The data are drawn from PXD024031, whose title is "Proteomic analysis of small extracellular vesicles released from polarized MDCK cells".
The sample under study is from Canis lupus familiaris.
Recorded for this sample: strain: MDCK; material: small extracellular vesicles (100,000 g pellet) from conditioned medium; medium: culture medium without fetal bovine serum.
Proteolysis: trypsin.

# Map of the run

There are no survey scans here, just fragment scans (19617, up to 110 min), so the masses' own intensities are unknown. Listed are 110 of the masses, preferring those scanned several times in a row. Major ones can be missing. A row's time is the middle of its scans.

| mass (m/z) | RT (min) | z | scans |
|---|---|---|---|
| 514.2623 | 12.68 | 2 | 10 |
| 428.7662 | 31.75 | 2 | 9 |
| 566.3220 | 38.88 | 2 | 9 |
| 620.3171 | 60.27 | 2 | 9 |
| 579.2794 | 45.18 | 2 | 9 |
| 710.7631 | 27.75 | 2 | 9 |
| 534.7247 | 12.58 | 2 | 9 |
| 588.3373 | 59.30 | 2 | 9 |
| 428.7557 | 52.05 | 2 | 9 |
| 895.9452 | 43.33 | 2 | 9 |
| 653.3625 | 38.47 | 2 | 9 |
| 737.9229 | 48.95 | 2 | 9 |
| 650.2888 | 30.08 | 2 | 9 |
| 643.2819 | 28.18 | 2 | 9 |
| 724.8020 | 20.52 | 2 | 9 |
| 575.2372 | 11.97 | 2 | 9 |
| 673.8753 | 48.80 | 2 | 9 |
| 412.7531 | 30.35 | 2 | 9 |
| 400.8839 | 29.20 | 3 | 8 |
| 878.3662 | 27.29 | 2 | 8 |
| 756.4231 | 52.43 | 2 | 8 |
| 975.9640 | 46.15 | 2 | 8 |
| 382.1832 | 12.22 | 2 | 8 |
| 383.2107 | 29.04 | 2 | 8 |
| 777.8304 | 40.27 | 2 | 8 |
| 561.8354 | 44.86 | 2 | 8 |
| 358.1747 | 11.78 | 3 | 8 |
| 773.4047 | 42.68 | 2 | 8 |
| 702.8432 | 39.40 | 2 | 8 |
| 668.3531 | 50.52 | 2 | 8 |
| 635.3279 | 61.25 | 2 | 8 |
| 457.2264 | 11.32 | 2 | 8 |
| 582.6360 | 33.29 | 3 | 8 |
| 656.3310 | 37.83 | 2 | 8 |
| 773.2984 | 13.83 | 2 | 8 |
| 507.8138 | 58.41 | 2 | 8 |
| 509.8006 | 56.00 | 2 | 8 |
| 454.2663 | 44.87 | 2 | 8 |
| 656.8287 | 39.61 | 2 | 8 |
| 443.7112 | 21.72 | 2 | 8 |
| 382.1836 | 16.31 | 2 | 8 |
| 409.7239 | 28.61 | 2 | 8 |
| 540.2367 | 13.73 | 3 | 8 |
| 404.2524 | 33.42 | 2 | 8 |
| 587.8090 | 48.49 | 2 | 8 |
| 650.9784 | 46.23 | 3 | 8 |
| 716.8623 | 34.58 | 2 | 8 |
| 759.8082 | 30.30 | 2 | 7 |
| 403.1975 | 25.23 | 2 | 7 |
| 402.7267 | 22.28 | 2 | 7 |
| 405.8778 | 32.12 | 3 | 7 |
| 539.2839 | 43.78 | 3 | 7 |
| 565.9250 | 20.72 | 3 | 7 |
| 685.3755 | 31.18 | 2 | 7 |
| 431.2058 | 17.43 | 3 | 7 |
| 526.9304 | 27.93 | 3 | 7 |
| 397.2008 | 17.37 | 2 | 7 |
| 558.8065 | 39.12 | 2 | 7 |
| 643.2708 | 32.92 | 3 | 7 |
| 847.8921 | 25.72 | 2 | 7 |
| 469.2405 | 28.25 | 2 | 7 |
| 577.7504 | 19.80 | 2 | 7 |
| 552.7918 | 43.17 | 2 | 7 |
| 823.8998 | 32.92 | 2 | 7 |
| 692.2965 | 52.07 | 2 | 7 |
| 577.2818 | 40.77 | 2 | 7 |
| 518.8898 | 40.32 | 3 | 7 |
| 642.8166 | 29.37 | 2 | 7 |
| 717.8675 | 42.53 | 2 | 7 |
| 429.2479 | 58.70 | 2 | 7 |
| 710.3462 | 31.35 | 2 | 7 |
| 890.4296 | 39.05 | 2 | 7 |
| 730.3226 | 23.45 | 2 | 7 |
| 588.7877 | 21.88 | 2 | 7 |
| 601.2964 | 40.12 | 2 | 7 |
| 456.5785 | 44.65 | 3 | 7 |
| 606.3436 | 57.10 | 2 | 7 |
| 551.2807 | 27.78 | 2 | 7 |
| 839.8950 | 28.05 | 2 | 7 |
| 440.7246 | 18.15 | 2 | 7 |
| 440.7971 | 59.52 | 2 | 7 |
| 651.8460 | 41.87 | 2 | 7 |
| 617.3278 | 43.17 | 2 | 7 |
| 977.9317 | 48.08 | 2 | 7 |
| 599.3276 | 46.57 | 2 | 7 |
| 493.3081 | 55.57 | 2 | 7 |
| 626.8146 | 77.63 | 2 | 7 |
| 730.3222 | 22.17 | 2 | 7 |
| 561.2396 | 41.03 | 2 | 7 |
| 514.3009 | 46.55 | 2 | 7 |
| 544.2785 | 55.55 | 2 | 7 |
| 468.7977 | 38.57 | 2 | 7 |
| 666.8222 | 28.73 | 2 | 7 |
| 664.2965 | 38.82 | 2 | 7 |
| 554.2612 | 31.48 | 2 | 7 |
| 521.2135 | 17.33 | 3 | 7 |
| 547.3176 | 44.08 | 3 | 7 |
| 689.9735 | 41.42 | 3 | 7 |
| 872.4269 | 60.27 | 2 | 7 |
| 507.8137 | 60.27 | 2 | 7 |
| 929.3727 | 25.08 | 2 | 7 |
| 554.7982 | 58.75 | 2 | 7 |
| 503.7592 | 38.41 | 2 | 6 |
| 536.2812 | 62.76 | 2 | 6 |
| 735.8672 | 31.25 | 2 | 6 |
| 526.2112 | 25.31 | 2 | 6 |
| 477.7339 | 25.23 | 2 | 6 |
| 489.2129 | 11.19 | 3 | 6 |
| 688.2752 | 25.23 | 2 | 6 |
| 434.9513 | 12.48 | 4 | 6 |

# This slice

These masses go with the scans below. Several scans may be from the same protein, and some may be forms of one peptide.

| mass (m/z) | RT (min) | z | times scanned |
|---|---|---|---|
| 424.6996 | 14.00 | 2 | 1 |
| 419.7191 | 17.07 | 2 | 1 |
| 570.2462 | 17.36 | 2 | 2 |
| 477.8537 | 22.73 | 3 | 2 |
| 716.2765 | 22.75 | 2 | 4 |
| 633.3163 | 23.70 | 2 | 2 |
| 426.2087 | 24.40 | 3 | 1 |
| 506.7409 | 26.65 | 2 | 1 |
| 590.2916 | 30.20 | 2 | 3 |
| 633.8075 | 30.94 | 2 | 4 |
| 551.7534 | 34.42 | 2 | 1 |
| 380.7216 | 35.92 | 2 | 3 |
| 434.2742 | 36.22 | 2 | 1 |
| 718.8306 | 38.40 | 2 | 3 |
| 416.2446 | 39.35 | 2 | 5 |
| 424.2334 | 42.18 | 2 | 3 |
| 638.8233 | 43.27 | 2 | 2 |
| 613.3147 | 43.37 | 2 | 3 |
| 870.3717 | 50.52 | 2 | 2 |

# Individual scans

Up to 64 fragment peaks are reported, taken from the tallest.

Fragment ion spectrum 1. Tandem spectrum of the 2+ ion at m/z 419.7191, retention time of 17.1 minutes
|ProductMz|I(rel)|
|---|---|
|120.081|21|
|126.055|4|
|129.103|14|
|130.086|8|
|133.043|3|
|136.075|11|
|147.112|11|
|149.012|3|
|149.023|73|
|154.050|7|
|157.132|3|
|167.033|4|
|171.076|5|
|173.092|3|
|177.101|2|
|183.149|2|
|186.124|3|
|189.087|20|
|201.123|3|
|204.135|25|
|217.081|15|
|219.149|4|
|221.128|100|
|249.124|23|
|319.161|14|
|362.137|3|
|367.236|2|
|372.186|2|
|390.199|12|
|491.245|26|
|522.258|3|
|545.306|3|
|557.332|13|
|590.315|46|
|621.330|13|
Candidate: TFVTADGK 0.99
From: Serpin family E member 2 (SERPINE2, A0A8P0TUR7)
Ion assignments: {"147.11": "y1", "204.14": "y2", "319.16": "y3", "390.20": "y4", "491.25": "y5", "590.32": "y6", "249.12": "b2", "129.10": "y1-18", "130.09": "y1-17", "186.12": "y2-18", "372.19": "y4-18", "221.13": "a2", "173.09": "internal TA", "201.12": "internal VT", "120.08": "F immonium"}

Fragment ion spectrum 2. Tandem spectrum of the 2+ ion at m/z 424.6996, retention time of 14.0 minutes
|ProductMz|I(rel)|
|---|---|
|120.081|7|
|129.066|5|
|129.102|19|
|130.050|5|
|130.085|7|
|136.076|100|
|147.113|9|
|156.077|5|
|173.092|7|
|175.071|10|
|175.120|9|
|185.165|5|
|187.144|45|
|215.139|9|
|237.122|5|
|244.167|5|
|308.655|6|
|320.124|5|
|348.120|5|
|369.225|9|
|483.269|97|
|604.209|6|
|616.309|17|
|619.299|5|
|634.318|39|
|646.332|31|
Candidate: DSYGGPPR 0.75; else another sequence or form 0.25
From: RNA binding motif protein X-linked (LOC119866711, A0A8C0S2U1), if the peptide is right
Ion assignments: {"175.12": "y1", "369.23": "y3", "483.27": "y5", "646.33": "y6", "348.12": "b3-18", "175.07": "a2", "136.08": "Y immonium"}

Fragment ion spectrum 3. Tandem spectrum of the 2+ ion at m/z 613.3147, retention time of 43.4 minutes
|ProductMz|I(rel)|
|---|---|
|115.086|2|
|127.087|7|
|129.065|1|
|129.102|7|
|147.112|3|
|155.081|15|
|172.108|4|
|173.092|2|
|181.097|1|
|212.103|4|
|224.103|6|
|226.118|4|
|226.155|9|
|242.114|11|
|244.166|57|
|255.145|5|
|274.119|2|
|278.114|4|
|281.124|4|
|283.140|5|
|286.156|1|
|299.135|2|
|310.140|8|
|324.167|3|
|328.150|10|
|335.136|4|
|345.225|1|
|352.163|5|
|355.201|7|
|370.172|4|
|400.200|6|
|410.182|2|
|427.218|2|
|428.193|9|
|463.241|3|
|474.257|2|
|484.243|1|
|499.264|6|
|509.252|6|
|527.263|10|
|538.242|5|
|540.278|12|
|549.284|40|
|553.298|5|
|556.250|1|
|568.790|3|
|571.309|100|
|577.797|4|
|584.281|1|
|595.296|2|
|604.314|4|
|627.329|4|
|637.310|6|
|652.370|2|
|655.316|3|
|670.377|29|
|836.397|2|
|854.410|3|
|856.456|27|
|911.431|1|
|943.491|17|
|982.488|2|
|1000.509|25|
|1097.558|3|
Candidate: AGPGSWVPTEPK 0.99
From: Syndecan 4 (SDC4, A0A8C0TU12)
Ion assignments: {"147.11": "y1", "244.17": "y2", "474.26": "y4", "571.31": "y5", "670.38": "y6", "856.46": "y7", "943.49": "y8", "1000.51": "y9", "1097.56": "y10", "549.28": "y10^2", "577.80": "y11^2", "129.07": "b2", "226.12": "b3", "283.14": "b4", "370.17": "b5", "556.25": "b6", "655.32": "b7", "129.10": "y1-18", "226.16": "y2-18", "355.20": "y3-18", "553.30": "y5-18", "652.37": "y6-18", "463.24": "y8-18^2", "540.28": "y10-18^2", "568.79": "y11-18^2", "352.16": "b5-18", "538.24": "b6-18", "637.31": "b7-18", "255.15": "a4", "627.33": "a7", "604.31": "parent-18^2", "127.09": "internal GP-28", "155.08": "internal GP", "212.10": "internal GPG", "224.10": "internal PGS-18", "242.11": "internal PGS", "274.12": "internal SW", "286.16": "internal WV", "299.14": "internal GPGS", "310.14": "internal PTE-18", "328.15": "internal PTE", "427.22": "internal VPTE", "428.19": "internal PGSW", "527.26": "internal PGSWV"}

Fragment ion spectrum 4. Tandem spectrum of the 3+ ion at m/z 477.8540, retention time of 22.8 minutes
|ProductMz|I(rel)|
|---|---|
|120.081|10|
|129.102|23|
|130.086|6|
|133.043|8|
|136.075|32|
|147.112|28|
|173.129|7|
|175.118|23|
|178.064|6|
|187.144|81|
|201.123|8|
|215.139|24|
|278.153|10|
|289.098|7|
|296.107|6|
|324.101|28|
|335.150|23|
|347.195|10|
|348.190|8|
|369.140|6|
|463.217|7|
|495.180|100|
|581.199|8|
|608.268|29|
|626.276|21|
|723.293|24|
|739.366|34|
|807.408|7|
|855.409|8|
Candidate: YC(cam)QEQDLC(cam)C(cam)R 0.99
From: Tubulointerstitial nephritis antigen like 1 (TINAGL1, A0A8C0P6B8)
Ion assignments: {"175.12": "y1", "335.15": "y2", "495.18": "y3", "608.27": "y4", "723.29": "y5", "324.10": "b2", "581.20": "b4", "296.11": "a2", "289.10": "internal C(cam)Q", "133.04": "C(cam) immonium", "136.08": "Y immonium"}

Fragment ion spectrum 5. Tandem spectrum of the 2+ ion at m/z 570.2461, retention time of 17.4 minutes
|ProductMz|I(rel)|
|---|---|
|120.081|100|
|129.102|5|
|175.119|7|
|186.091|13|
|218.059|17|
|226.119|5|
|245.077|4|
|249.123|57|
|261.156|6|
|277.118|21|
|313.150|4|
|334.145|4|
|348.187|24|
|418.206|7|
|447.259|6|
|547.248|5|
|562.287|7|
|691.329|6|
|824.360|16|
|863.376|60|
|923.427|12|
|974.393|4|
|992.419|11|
Candidate: FEGDEDVSNK 0.99
From: Syndecan 4 (SDC4, A0A8C0TU12)
Ion assignments: {"261.16": "y2", "348.19": "y3", "447.26": "y4", "562.29": "y5", "691.33": "y6", "863.38": "y8", "992.42": "y9", "277.12": "b2", "334.15": "b3", "129.10": "y1-18", "974.39": "y9-18", "249.12": "a2", "245.08": "internal DE", "120.08": "F immonium"}

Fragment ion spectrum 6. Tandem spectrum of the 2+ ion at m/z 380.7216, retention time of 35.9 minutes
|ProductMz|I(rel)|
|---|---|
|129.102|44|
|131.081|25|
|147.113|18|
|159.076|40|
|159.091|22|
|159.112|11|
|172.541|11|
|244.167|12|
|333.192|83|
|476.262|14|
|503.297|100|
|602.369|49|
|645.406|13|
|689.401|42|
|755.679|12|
Candidate: ASVGLWK 0.99
From: Epithelial membrane protein 1 (A0A8C0PHV7)
Ion assignments: {"147.11": "y1", "333.19": "y2", "503.30": "y4", "602.37": "y5", "689.40": "y6", "159.08": "b2", "129.10": "y1-18", "131.08": "a2", "159.09": "W immonium"}

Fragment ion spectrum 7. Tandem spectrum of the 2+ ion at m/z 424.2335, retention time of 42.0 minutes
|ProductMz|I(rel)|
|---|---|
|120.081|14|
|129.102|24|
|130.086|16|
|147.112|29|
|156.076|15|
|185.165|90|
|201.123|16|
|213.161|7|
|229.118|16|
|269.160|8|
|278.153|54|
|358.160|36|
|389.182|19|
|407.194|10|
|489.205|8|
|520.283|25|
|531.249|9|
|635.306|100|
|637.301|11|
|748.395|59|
Candidate: VLDLEMK 0.99
From: Annexin (A0A8C0Q5K3)
Ion assignments: {"147.11": "y1", "278.15": "y2", "407.19": "y3", "520.28": "y4", "635.31": "y5", "748.40": "y6", "213.16": "b2", "129.10": "y1-18", "130.09": "y1-17", "389.18": "y3-18", "185.17": "a2", "201.12": "internal LD-28", "229.12": "internal LD", "358.16": "internal DLE", "489.21": "internal DLEM"}

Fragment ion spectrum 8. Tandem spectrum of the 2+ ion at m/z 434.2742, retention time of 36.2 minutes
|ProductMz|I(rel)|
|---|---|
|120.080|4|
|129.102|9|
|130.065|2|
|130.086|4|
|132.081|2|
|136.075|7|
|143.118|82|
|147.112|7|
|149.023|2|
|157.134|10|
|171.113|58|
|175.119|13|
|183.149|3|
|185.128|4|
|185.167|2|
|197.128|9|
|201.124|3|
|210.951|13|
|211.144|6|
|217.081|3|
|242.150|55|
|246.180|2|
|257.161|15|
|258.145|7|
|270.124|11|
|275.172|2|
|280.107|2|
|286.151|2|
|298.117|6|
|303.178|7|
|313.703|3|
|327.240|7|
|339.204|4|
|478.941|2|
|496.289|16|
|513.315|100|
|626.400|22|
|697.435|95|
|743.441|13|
Candidate: AVALPLQR 0.99
From: Integrin alpha-6 (ITGA6, A0A8C0S936)
Ion assignments: {"175.12": "y1", "303.18": "y2", "513.32": "y4", "257.16": "y4^2", "626.40": "y5", "313.70": "y5^2", "697.44": "y6", "171.11": "b2", "242.15": "b3", "286.15": "y2-17", "496.29": "y4-17", "143.12": "a2", "157.13": "internal AL-28", "183.15": "internal LP-28", "185.13": "internal AL", "211.14": "internal LP", "339.20": "internal PLQ"}

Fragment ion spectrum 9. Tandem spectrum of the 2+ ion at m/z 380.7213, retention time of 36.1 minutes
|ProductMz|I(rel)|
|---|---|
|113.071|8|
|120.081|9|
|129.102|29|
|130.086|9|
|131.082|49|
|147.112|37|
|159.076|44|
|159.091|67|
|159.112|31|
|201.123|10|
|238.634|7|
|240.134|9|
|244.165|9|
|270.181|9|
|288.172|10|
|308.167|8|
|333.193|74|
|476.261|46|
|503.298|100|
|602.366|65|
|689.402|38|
Same precursor as scan 6 and at about the same time. Recurring here: scan 6's b2, y1, y2, y4, y5 and y6.
Candidate: ASVGLWK 0.99
From: Epithelial membrane protein 1 (A0A8C0PHV7)
Ion assignments: {"147.11": "y1", "333.19": "y2", "503.30": "y4", "602.37": "y5", "689.40": "y6", "159.08": "b2", "129.10": "y1-18", "130.09": "y1-17", "240.13": "b3-18", "131.08": "a2", "270.18": "internal VGL", "159.09": "W immonium"}

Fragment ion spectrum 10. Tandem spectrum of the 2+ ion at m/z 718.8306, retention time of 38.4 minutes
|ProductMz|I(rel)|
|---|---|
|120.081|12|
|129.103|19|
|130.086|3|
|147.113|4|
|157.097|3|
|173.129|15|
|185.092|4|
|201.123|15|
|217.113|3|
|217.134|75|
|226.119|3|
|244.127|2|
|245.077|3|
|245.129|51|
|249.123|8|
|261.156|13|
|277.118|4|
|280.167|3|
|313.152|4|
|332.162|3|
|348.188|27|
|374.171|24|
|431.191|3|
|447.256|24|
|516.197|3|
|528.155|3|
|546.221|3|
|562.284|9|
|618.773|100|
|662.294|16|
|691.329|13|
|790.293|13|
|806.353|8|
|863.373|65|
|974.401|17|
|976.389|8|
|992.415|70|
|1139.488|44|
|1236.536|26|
Relative to scan 5, the neutral mass is about 297.17 Da heavier. The peaks in common include that scan's y2, y3, y4, y5, y6, y8 and y9.
Candidate: ISPFEGDEDVSNK 0.99
From: Syndecan 4 (SDC4, A0A8C0TU12)
Ion assignments: {"147.11": "y1", "261.16": "y2", "348.19": "y3", "447.26": "y4", "562.28": "y5", "691.33": "y6", "806.35": "y7", "863.37": "y8", "992.42": "y9", "1139.49": "y10", "1236.54": "y11", "618.77": "y11^2", "662.29": "y12^2", "201.12": "b2", "129.10": "y1-18", "130.09": "y1-17", "244.13": "y2-17", "974.40": "y9-18", "280.17": "b3-18", "173.13": "a2", "157.10": "internal SP-28", "185.09": "internal SP", "217.13": "internal PF-28", "245.08": "internal DE", "245.13": "internal PF", "249.12": "internal FE-28", "277.12": "internal FE", "332.16": "internal SPF", "374.17": "internal PFE", "431.19": "internal PFEG", "546.22": "internal PFEGD", "120.08": "F immonium"}

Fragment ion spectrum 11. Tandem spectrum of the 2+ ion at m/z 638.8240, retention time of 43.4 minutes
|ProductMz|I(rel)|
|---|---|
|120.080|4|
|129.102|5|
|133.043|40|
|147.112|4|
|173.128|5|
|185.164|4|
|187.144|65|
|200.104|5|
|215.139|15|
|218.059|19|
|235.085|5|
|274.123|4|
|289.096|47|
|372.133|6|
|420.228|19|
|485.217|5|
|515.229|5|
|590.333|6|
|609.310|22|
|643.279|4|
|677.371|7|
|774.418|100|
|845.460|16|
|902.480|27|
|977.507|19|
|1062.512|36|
Candidate: TLC(cam)GAPSGIC(cam)LK 0.99
From: Integrin alpha-6 (ITGA6, A0A8C0S936)
Ion assignments: {"147.11": "y1", "420.23": "y3", "590.33": "y5", "677.37": "y6", "774.42": "y7", "845.46": "y8", "902.48": "y9", "1062.51": "y10", "215.14": "b2", "129.10": "y1-18", "485.22": "b5-18", "187.14": "a2", "218.06": "internal C(cam)G", "274.12": "internal LC(cam)", "289.10": "internal C(cam)GA", "515.23": "internal PSGIC(cam)", "133.04": "C(cam) immonium"}

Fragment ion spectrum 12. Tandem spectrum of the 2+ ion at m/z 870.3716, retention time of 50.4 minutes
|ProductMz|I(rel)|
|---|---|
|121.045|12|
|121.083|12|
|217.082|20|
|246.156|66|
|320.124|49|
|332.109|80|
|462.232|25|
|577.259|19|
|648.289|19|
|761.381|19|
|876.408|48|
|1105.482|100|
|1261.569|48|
Candidate: SEDFGVNDDLADTDAR 0.99
From: Annexin (A0A8C0Q5K3)
Ion assignments: {"246.16": "y2", "462.23": "y4", "577.26": "y5", "761.38": "y7", "876.41": "y8", "1105.48": "y10", "1261.57": "y12", "217.08": "b2", "332.11": "b3", "320.12": "internal DFG"}

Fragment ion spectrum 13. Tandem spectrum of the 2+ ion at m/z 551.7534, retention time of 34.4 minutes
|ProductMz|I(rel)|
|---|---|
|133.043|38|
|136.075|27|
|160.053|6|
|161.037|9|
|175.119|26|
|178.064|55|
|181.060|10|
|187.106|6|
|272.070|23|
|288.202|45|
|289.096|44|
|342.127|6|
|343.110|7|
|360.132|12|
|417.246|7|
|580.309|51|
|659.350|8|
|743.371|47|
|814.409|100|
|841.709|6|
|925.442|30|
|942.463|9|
Candidate: C(cam)QSFYELR 0.99
From: Complement factor H related 5 (CFHR5, A0A8P0SUF9)
Ion assignments: {"175.12": "y1", "288.20": "y2", "417.25": "y3", "580.31": "y4", "814.41": "y6", "942.46": "y7", "289.10": "b2", "925.44": "y7-17", "272.07": "b2-17", "133.04": "a1", "136.08": "Y immonium"}

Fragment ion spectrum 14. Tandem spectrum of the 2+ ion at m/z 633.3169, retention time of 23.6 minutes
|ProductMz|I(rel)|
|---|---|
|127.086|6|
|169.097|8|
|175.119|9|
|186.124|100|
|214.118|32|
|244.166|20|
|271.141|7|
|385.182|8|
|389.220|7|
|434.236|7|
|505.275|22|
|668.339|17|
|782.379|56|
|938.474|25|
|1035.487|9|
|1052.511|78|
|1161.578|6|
Candidate: NVNGVNYASATR 0.99
From: Cathepsin Z (CTSZ, A0A8P0T0V7)
Ion assignments: {"175.12": "y1", "434.24": "y4", "505.28": "y5", "668.34": "y6", "782.38": "y7", "938.47": "y9", "1052.51": "y10", "214.12": "b2", "385.18": "b4", "1035.49": "y10-17", "186.12": "a2", "271.14": "internal VNG"}

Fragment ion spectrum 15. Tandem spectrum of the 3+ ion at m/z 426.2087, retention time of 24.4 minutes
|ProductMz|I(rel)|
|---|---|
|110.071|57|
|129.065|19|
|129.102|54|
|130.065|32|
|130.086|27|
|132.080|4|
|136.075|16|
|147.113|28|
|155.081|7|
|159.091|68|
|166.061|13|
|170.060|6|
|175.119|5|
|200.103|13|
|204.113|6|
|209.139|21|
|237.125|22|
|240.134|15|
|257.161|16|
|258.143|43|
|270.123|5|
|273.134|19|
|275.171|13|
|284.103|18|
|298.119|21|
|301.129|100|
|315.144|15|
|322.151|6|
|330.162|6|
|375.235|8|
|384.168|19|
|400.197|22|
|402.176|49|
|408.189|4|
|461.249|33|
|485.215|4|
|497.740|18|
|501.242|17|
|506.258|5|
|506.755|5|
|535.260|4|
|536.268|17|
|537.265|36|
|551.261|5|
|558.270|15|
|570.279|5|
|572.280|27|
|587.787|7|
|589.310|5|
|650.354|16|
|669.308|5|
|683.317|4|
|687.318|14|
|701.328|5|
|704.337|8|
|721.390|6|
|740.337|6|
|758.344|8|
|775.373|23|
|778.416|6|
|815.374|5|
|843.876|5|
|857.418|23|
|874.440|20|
Candidate: unassigned
Some peaks fit a peptide that may have been co-isolated: TYHVGEQWQK (3+), giving y1 147.11, y2 275.17, b3 402.18, y3 461.25, b4 501.24, b5 558.27, y4 589.31, y6 775.37, b7 815.37, y7 874.44

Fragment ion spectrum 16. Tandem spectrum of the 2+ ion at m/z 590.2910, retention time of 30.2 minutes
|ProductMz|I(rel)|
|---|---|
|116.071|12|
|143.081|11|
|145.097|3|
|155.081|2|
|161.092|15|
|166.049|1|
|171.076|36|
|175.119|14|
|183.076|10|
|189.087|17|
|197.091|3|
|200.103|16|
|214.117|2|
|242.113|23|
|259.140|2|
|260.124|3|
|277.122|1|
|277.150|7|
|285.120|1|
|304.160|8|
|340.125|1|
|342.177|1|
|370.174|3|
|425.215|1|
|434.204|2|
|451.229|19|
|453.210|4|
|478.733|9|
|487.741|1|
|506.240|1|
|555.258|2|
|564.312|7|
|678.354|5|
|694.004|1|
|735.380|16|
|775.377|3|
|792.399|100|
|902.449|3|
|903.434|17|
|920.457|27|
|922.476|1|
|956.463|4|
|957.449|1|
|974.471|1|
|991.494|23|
Candidate: STAQGGNIFER 0.99
From: Syndecan 4 (SDC4, A0A8C0TU12)
Ion assignments: {"175.12": "y1", "304.16": "y2", "451.23": "y3", "564.31": "y4", "678.35": "y5", "735.38": "y6", "792.40": "y7", "920.46": "y8", "991.49": "y9", "189.09": "b2", "260.12": "b3", "434.20": "y3-17", "775.38": "y7-17", "902.45": "y8-18", "903.43": "y8-17", "974.47": "y9-17", "487.74": "y9-17^2", "171.08": "b2-18", "242.11": "b3-18", "370.17": "b4-18", "161.09": "a2", "200.10": "internal AQ", "342.18": "internal GGNI"}

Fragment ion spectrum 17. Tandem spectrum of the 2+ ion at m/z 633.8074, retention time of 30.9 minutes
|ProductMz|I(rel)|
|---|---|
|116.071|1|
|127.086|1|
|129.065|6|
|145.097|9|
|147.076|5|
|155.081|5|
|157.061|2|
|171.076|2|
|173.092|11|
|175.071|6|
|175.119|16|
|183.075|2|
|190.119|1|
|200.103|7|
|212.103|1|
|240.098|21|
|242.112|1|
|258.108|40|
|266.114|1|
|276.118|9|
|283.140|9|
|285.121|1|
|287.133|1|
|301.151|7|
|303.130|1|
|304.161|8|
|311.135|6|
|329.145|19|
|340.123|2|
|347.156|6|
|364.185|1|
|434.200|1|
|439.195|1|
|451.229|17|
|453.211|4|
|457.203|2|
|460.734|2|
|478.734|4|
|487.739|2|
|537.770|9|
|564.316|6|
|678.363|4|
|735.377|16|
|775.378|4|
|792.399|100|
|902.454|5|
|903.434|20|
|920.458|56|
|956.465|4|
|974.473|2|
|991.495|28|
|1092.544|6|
Against scan 16, the neutral mass is about 87.03 Da heavier. Shared peaks include scan 16's y2, y3, y4, y5, y6, y7, y8 and y9. Moved by the same mass: that scan's b2 to 276.12 (b3 here), b3 to 347.16 (b4 here).
Candidate: SSTAQGGNIFER 0.99
From: Syndecan 4 (SDC4, A0A8C0TU12)
Ion assignments: {"175.12": "y1", "304.16": "y2", "451.23": "y3", "564.32": "y4", "678.36": "y5", "735.38": "y6", "792.40": "y7", "920.46": "y8", "460.73": "y8^2", "991.50": "y9", "1092.54": "y10", "175.07": "b2", "276.12": "b3", "347.16": "b4", "287.13": "y2-17", "434.20": "y3-17", "775.38": "y7-17", "902.45": "y8-18", "903.43": "y8-17", "974.47": "y9-17", "487.74": "y9-17^2", "537.77": "y10-18^2", "157.06": "b2-18", "258.11": "b3-18", "329.15": "b4-18", "457.20": "b5-18", "147.08": "a2", "145.10": "internal TA-28", "155.08": "internal TA-18", "173.09": "internal TA", "200.10": "internal AQ", "283.14": "internal TAQ-18", "301.15": "internal TAQ"}

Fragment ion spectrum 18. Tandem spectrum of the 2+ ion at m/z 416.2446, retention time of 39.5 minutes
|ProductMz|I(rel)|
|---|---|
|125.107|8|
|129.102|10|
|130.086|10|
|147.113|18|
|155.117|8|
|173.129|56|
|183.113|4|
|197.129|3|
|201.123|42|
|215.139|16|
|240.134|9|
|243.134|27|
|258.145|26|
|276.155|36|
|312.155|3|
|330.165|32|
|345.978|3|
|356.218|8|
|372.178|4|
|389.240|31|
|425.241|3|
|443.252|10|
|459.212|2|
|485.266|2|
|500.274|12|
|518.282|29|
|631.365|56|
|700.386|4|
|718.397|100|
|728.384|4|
Candidate: ISELLEK 0.99
From: WAP, Kazal, immunoglobulin, Kunitz and NTR domain-containing protein 1 (WFIKKN1, A0A8C0QC72)
Ion assignments: {"147.11": "y1", "276.16": "y2", "389.24": "y3", "631.37": "y5", "718.40": "y6", "201.12": "b2", "330.17": "b3", "443.25": "b4", "129.10": "y1-18", "130.09": "y1-17", "258.15": "y2-18", "700.39": "y6-18", "183.11": "b2-18", "312.16": "b3-18", "425.24": "b4-18", "173.13": "a2", "215.14": "internal EL-28", "243.13": "internal EL", "356.22": "internal ELL"}

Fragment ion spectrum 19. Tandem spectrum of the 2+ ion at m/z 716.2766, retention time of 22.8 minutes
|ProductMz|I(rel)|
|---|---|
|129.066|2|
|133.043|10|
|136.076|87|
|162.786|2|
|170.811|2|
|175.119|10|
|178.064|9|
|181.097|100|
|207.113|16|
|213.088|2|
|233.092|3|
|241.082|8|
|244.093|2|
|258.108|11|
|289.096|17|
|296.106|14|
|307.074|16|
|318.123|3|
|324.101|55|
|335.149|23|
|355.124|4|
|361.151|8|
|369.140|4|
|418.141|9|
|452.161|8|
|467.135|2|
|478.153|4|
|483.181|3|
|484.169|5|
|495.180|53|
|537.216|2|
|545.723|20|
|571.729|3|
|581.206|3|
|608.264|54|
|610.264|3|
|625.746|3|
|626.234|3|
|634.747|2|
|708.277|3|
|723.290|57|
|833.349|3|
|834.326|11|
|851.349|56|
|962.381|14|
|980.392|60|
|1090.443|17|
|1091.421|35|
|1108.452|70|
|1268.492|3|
The same neutral mass as scan 4, at another charge and at about the same time. Recurring here: that scan's b2, b4, y1, y2, y3, y4 and y5.
Candidate: YC(cam)QEQDLC(cam)C(cam)R 0.99
From: Tubulointerstitial nephritis antigen like 1 (TINAGL1, A0A8C0P6B8)
Ion assignments: {"175.12": "y1", "335.15": "y2", "495.18": "y3", "608.26": "y4", "723.29": "y5", "851.35": "y6", "980.39": "y7", "1108.45": "y8", "1268.49": "y9", "634.75": "y9^2", "324.10": "b2", "452.16": "b3", "581.21": "b4", "318.12": "y2-17", "478.15": "y3-17", "834.33": "y6-17", "962.38": "y7-18", "1090.44": "y8-18", "1091.42": "y8-17", "545.72": "y8-18^2", "625.75": "y9-18^2", "626.23": "y9-17^2", "296.11": "a2", "244.09": "internal QD", "258.11": "internal QE", "289.10": "internal C(cam)Q", "418.14": "internal C(cam)QE", "133.04": "C(cam) immonium", "136.08": "Y immonium"}

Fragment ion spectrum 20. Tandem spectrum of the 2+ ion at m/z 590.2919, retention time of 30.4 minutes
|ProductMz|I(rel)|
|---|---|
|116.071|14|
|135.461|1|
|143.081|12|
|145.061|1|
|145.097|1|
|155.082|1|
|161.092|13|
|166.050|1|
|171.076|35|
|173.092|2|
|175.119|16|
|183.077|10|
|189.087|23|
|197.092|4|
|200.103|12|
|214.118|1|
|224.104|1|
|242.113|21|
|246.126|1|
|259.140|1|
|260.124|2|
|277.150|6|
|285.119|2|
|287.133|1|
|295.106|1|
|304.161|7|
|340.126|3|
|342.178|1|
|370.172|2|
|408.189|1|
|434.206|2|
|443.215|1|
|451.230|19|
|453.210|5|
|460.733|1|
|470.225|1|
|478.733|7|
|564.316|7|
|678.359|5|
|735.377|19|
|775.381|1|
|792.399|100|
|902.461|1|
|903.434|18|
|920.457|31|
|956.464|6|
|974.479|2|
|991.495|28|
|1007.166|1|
The same precursor as scan 16 and at about the same time. Shared peaks include scan 16's y2, y3, y4, y5, y6, y7, y8 and y9.
Candidate: STAQGGNIFER 0.99
From: Syndecan 4 (SDC4, A0A8C0TU12)
Ion assignments: {"175.12": "y1", "304.16": "y2", "451.23": "y3", "564.32": "y4", "678.36": "y5", "735.38": "y6", "792.40": "y7", "920.46": "y8", "460.73": "y8^2", "991.50": "y9", "189.09": "b2", "260.12": "b3", "287.13": "y2-17", "434.21": "y3-17", "903.43": "y8-17", "171.08": "b2-18", "242.11": "b3-18", "370.17": "b4-18", "161.09": "a2", "145.10": "internal TA-28", "155.08": "internal TA-18", "173.09": "internal TA", "200.10": "internal AQ", "342.18": "internal GGNI"}

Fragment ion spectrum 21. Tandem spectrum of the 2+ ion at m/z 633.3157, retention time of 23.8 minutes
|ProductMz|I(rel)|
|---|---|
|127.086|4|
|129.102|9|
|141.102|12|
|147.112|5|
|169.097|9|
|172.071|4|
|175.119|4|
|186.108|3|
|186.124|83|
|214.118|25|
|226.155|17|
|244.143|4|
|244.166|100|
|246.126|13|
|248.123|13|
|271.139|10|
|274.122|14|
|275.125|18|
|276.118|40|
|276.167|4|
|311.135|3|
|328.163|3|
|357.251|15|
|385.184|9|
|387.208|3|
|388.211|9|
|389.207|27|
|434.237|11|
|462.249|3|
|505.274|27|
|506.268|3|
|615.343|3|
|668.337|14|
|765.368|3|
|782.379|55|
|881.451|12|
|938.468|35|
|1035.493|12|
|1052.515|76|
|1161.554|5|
Same precursor as scan 14 and at about the same time. The peaks in common include that scan's b4, y1, y4, y5, y6, y7, y9 and y10.
Candidate: NVNGVNYASATR 0.99
From: Cathepsin Z (CTSZ, A0A8P0T0V7)
Ion assignments: {"175.12": "y1", "276.17": "y2", "434.24": "y4", "505.27": "y5", "668.34": "y6", "782.38": "y7", "881.45": "y8", "938.47": "y9", "1052.52": "y10", "214.12": "b2", "328.16": "b3", "385.18": "b4", "1035.49": "y10-17", "311.14": "b3-17", "186.12": "a2", "172.07": "internal NG", "271.14": "internal VNG"}

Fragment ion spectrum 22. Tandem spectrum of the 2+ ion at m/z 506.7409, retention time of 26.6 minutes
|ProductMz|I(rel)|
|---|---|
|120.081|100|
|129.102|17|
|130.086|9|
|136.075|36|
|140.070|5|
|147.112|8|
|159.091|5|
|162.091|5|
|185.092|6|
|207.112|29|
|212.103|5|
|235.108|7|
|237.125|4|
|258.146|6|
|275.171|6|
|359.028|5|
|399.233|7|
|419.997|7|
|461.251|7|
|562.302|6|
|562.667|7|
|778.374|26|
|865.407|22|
Candidate: FSSETWQK 0.99
From: Putative protein-lysine deacylase ABHD14B (ABHD14B, A0A8C0TM49)
Ion assignments: {"147.11": "y1", "275.17": "y2", "461.25": "y3", "562.30": "y4", "778.37": "y6", "865.41": "y7", "235.11": "b2", "129.10": "y1-18", "130.09": "y1-17", "258.15": "y2-17", "207.11": "a2", "120.08": "F immonium", "159.09": "W immonium"}

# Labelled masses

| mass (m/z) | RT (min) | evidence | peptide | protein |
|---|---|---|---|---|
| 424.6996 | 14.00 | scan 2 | DSYGGPPR (uncertain) | RNA binding motif protein X-linked (A0A8C0S2U1), if the peptide is right |
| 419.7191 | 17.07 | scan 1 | TFVTADGK | SERPINE2 |
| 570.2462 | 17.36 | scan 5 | FEGDEDVSNK | SDC4 |
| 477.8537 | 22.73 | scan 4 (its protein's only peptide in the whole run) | YC(cam)QEQDLC(cam)C(cam)R | TINAGL1 (rests on one peptide) |
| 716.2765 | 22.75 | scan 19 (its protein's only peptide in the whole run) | YC(cam)QEQDLC(cam)C(cam)R | TINAGL1 (rests on one peptide) |
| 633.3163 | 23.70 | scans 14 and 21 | NVNGVNYASATR | CTSZ |
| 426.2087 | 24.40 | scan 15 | unlabelled | - |
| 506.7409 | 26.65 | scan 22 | FSSETWQK | ABHD14B |
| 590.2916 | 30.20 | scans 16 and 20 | STAQGGNIFER | SDC4 |
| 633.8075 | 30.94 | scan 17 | SSTAQGGNIFER | SDC4 |
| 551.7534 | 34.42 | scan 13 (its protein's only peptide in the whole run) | C(cam)QSFYELR | CFHR5 (rests on one peptide) |
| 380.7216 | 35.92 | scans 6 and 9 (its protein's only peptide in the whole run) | ASVGLWK | Epithelial membrane protein 1 (A0A8C0PHV7) (rests on one peptide) |
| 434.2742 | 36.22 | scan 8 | AVALPLQR | ITGA6 |
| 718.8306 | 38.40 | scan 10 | ISPFEGDEDVSNK | SDC4 |
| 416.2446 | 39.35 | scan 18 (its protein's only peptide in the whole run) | ISELLEK | WFIKKN1 (rests on one peptide) |
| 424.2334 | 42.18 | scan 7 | VLDLEMK | Annexin (A0A8C0Q5K3) |
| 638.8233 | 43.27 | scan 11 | TLC(cam)GAPSGIC(cam)LK | ITGA6 |
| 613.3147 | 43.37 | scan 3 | AGPGSWVPTEPK | SDC4 |
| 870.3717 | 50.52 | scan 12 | SEDFGVNDDLADTDAR | Annexin (A0A8C0Q5K3) |

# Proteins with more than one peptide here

- Scans 3, 5, 10, 16, 17 and 20: 5 peptides of Syndecan 4 (SDC4, A0A8C0TU12). These scans cover residues 97-108, 120-132 and 136-147 of its 202 residues.
- Scans 7 and 12: 2 peptides of Annexin (A0A8C0Q5K3). These scans cover residues 211-226 and 273-279 of its 367 residues.
- Scans 8 and 11: 2 peptides of Integrin alpha-6 (ITGA6, A0A8C0S936). These scans cover residues 69-76 and 526-537 of its 1130 residues.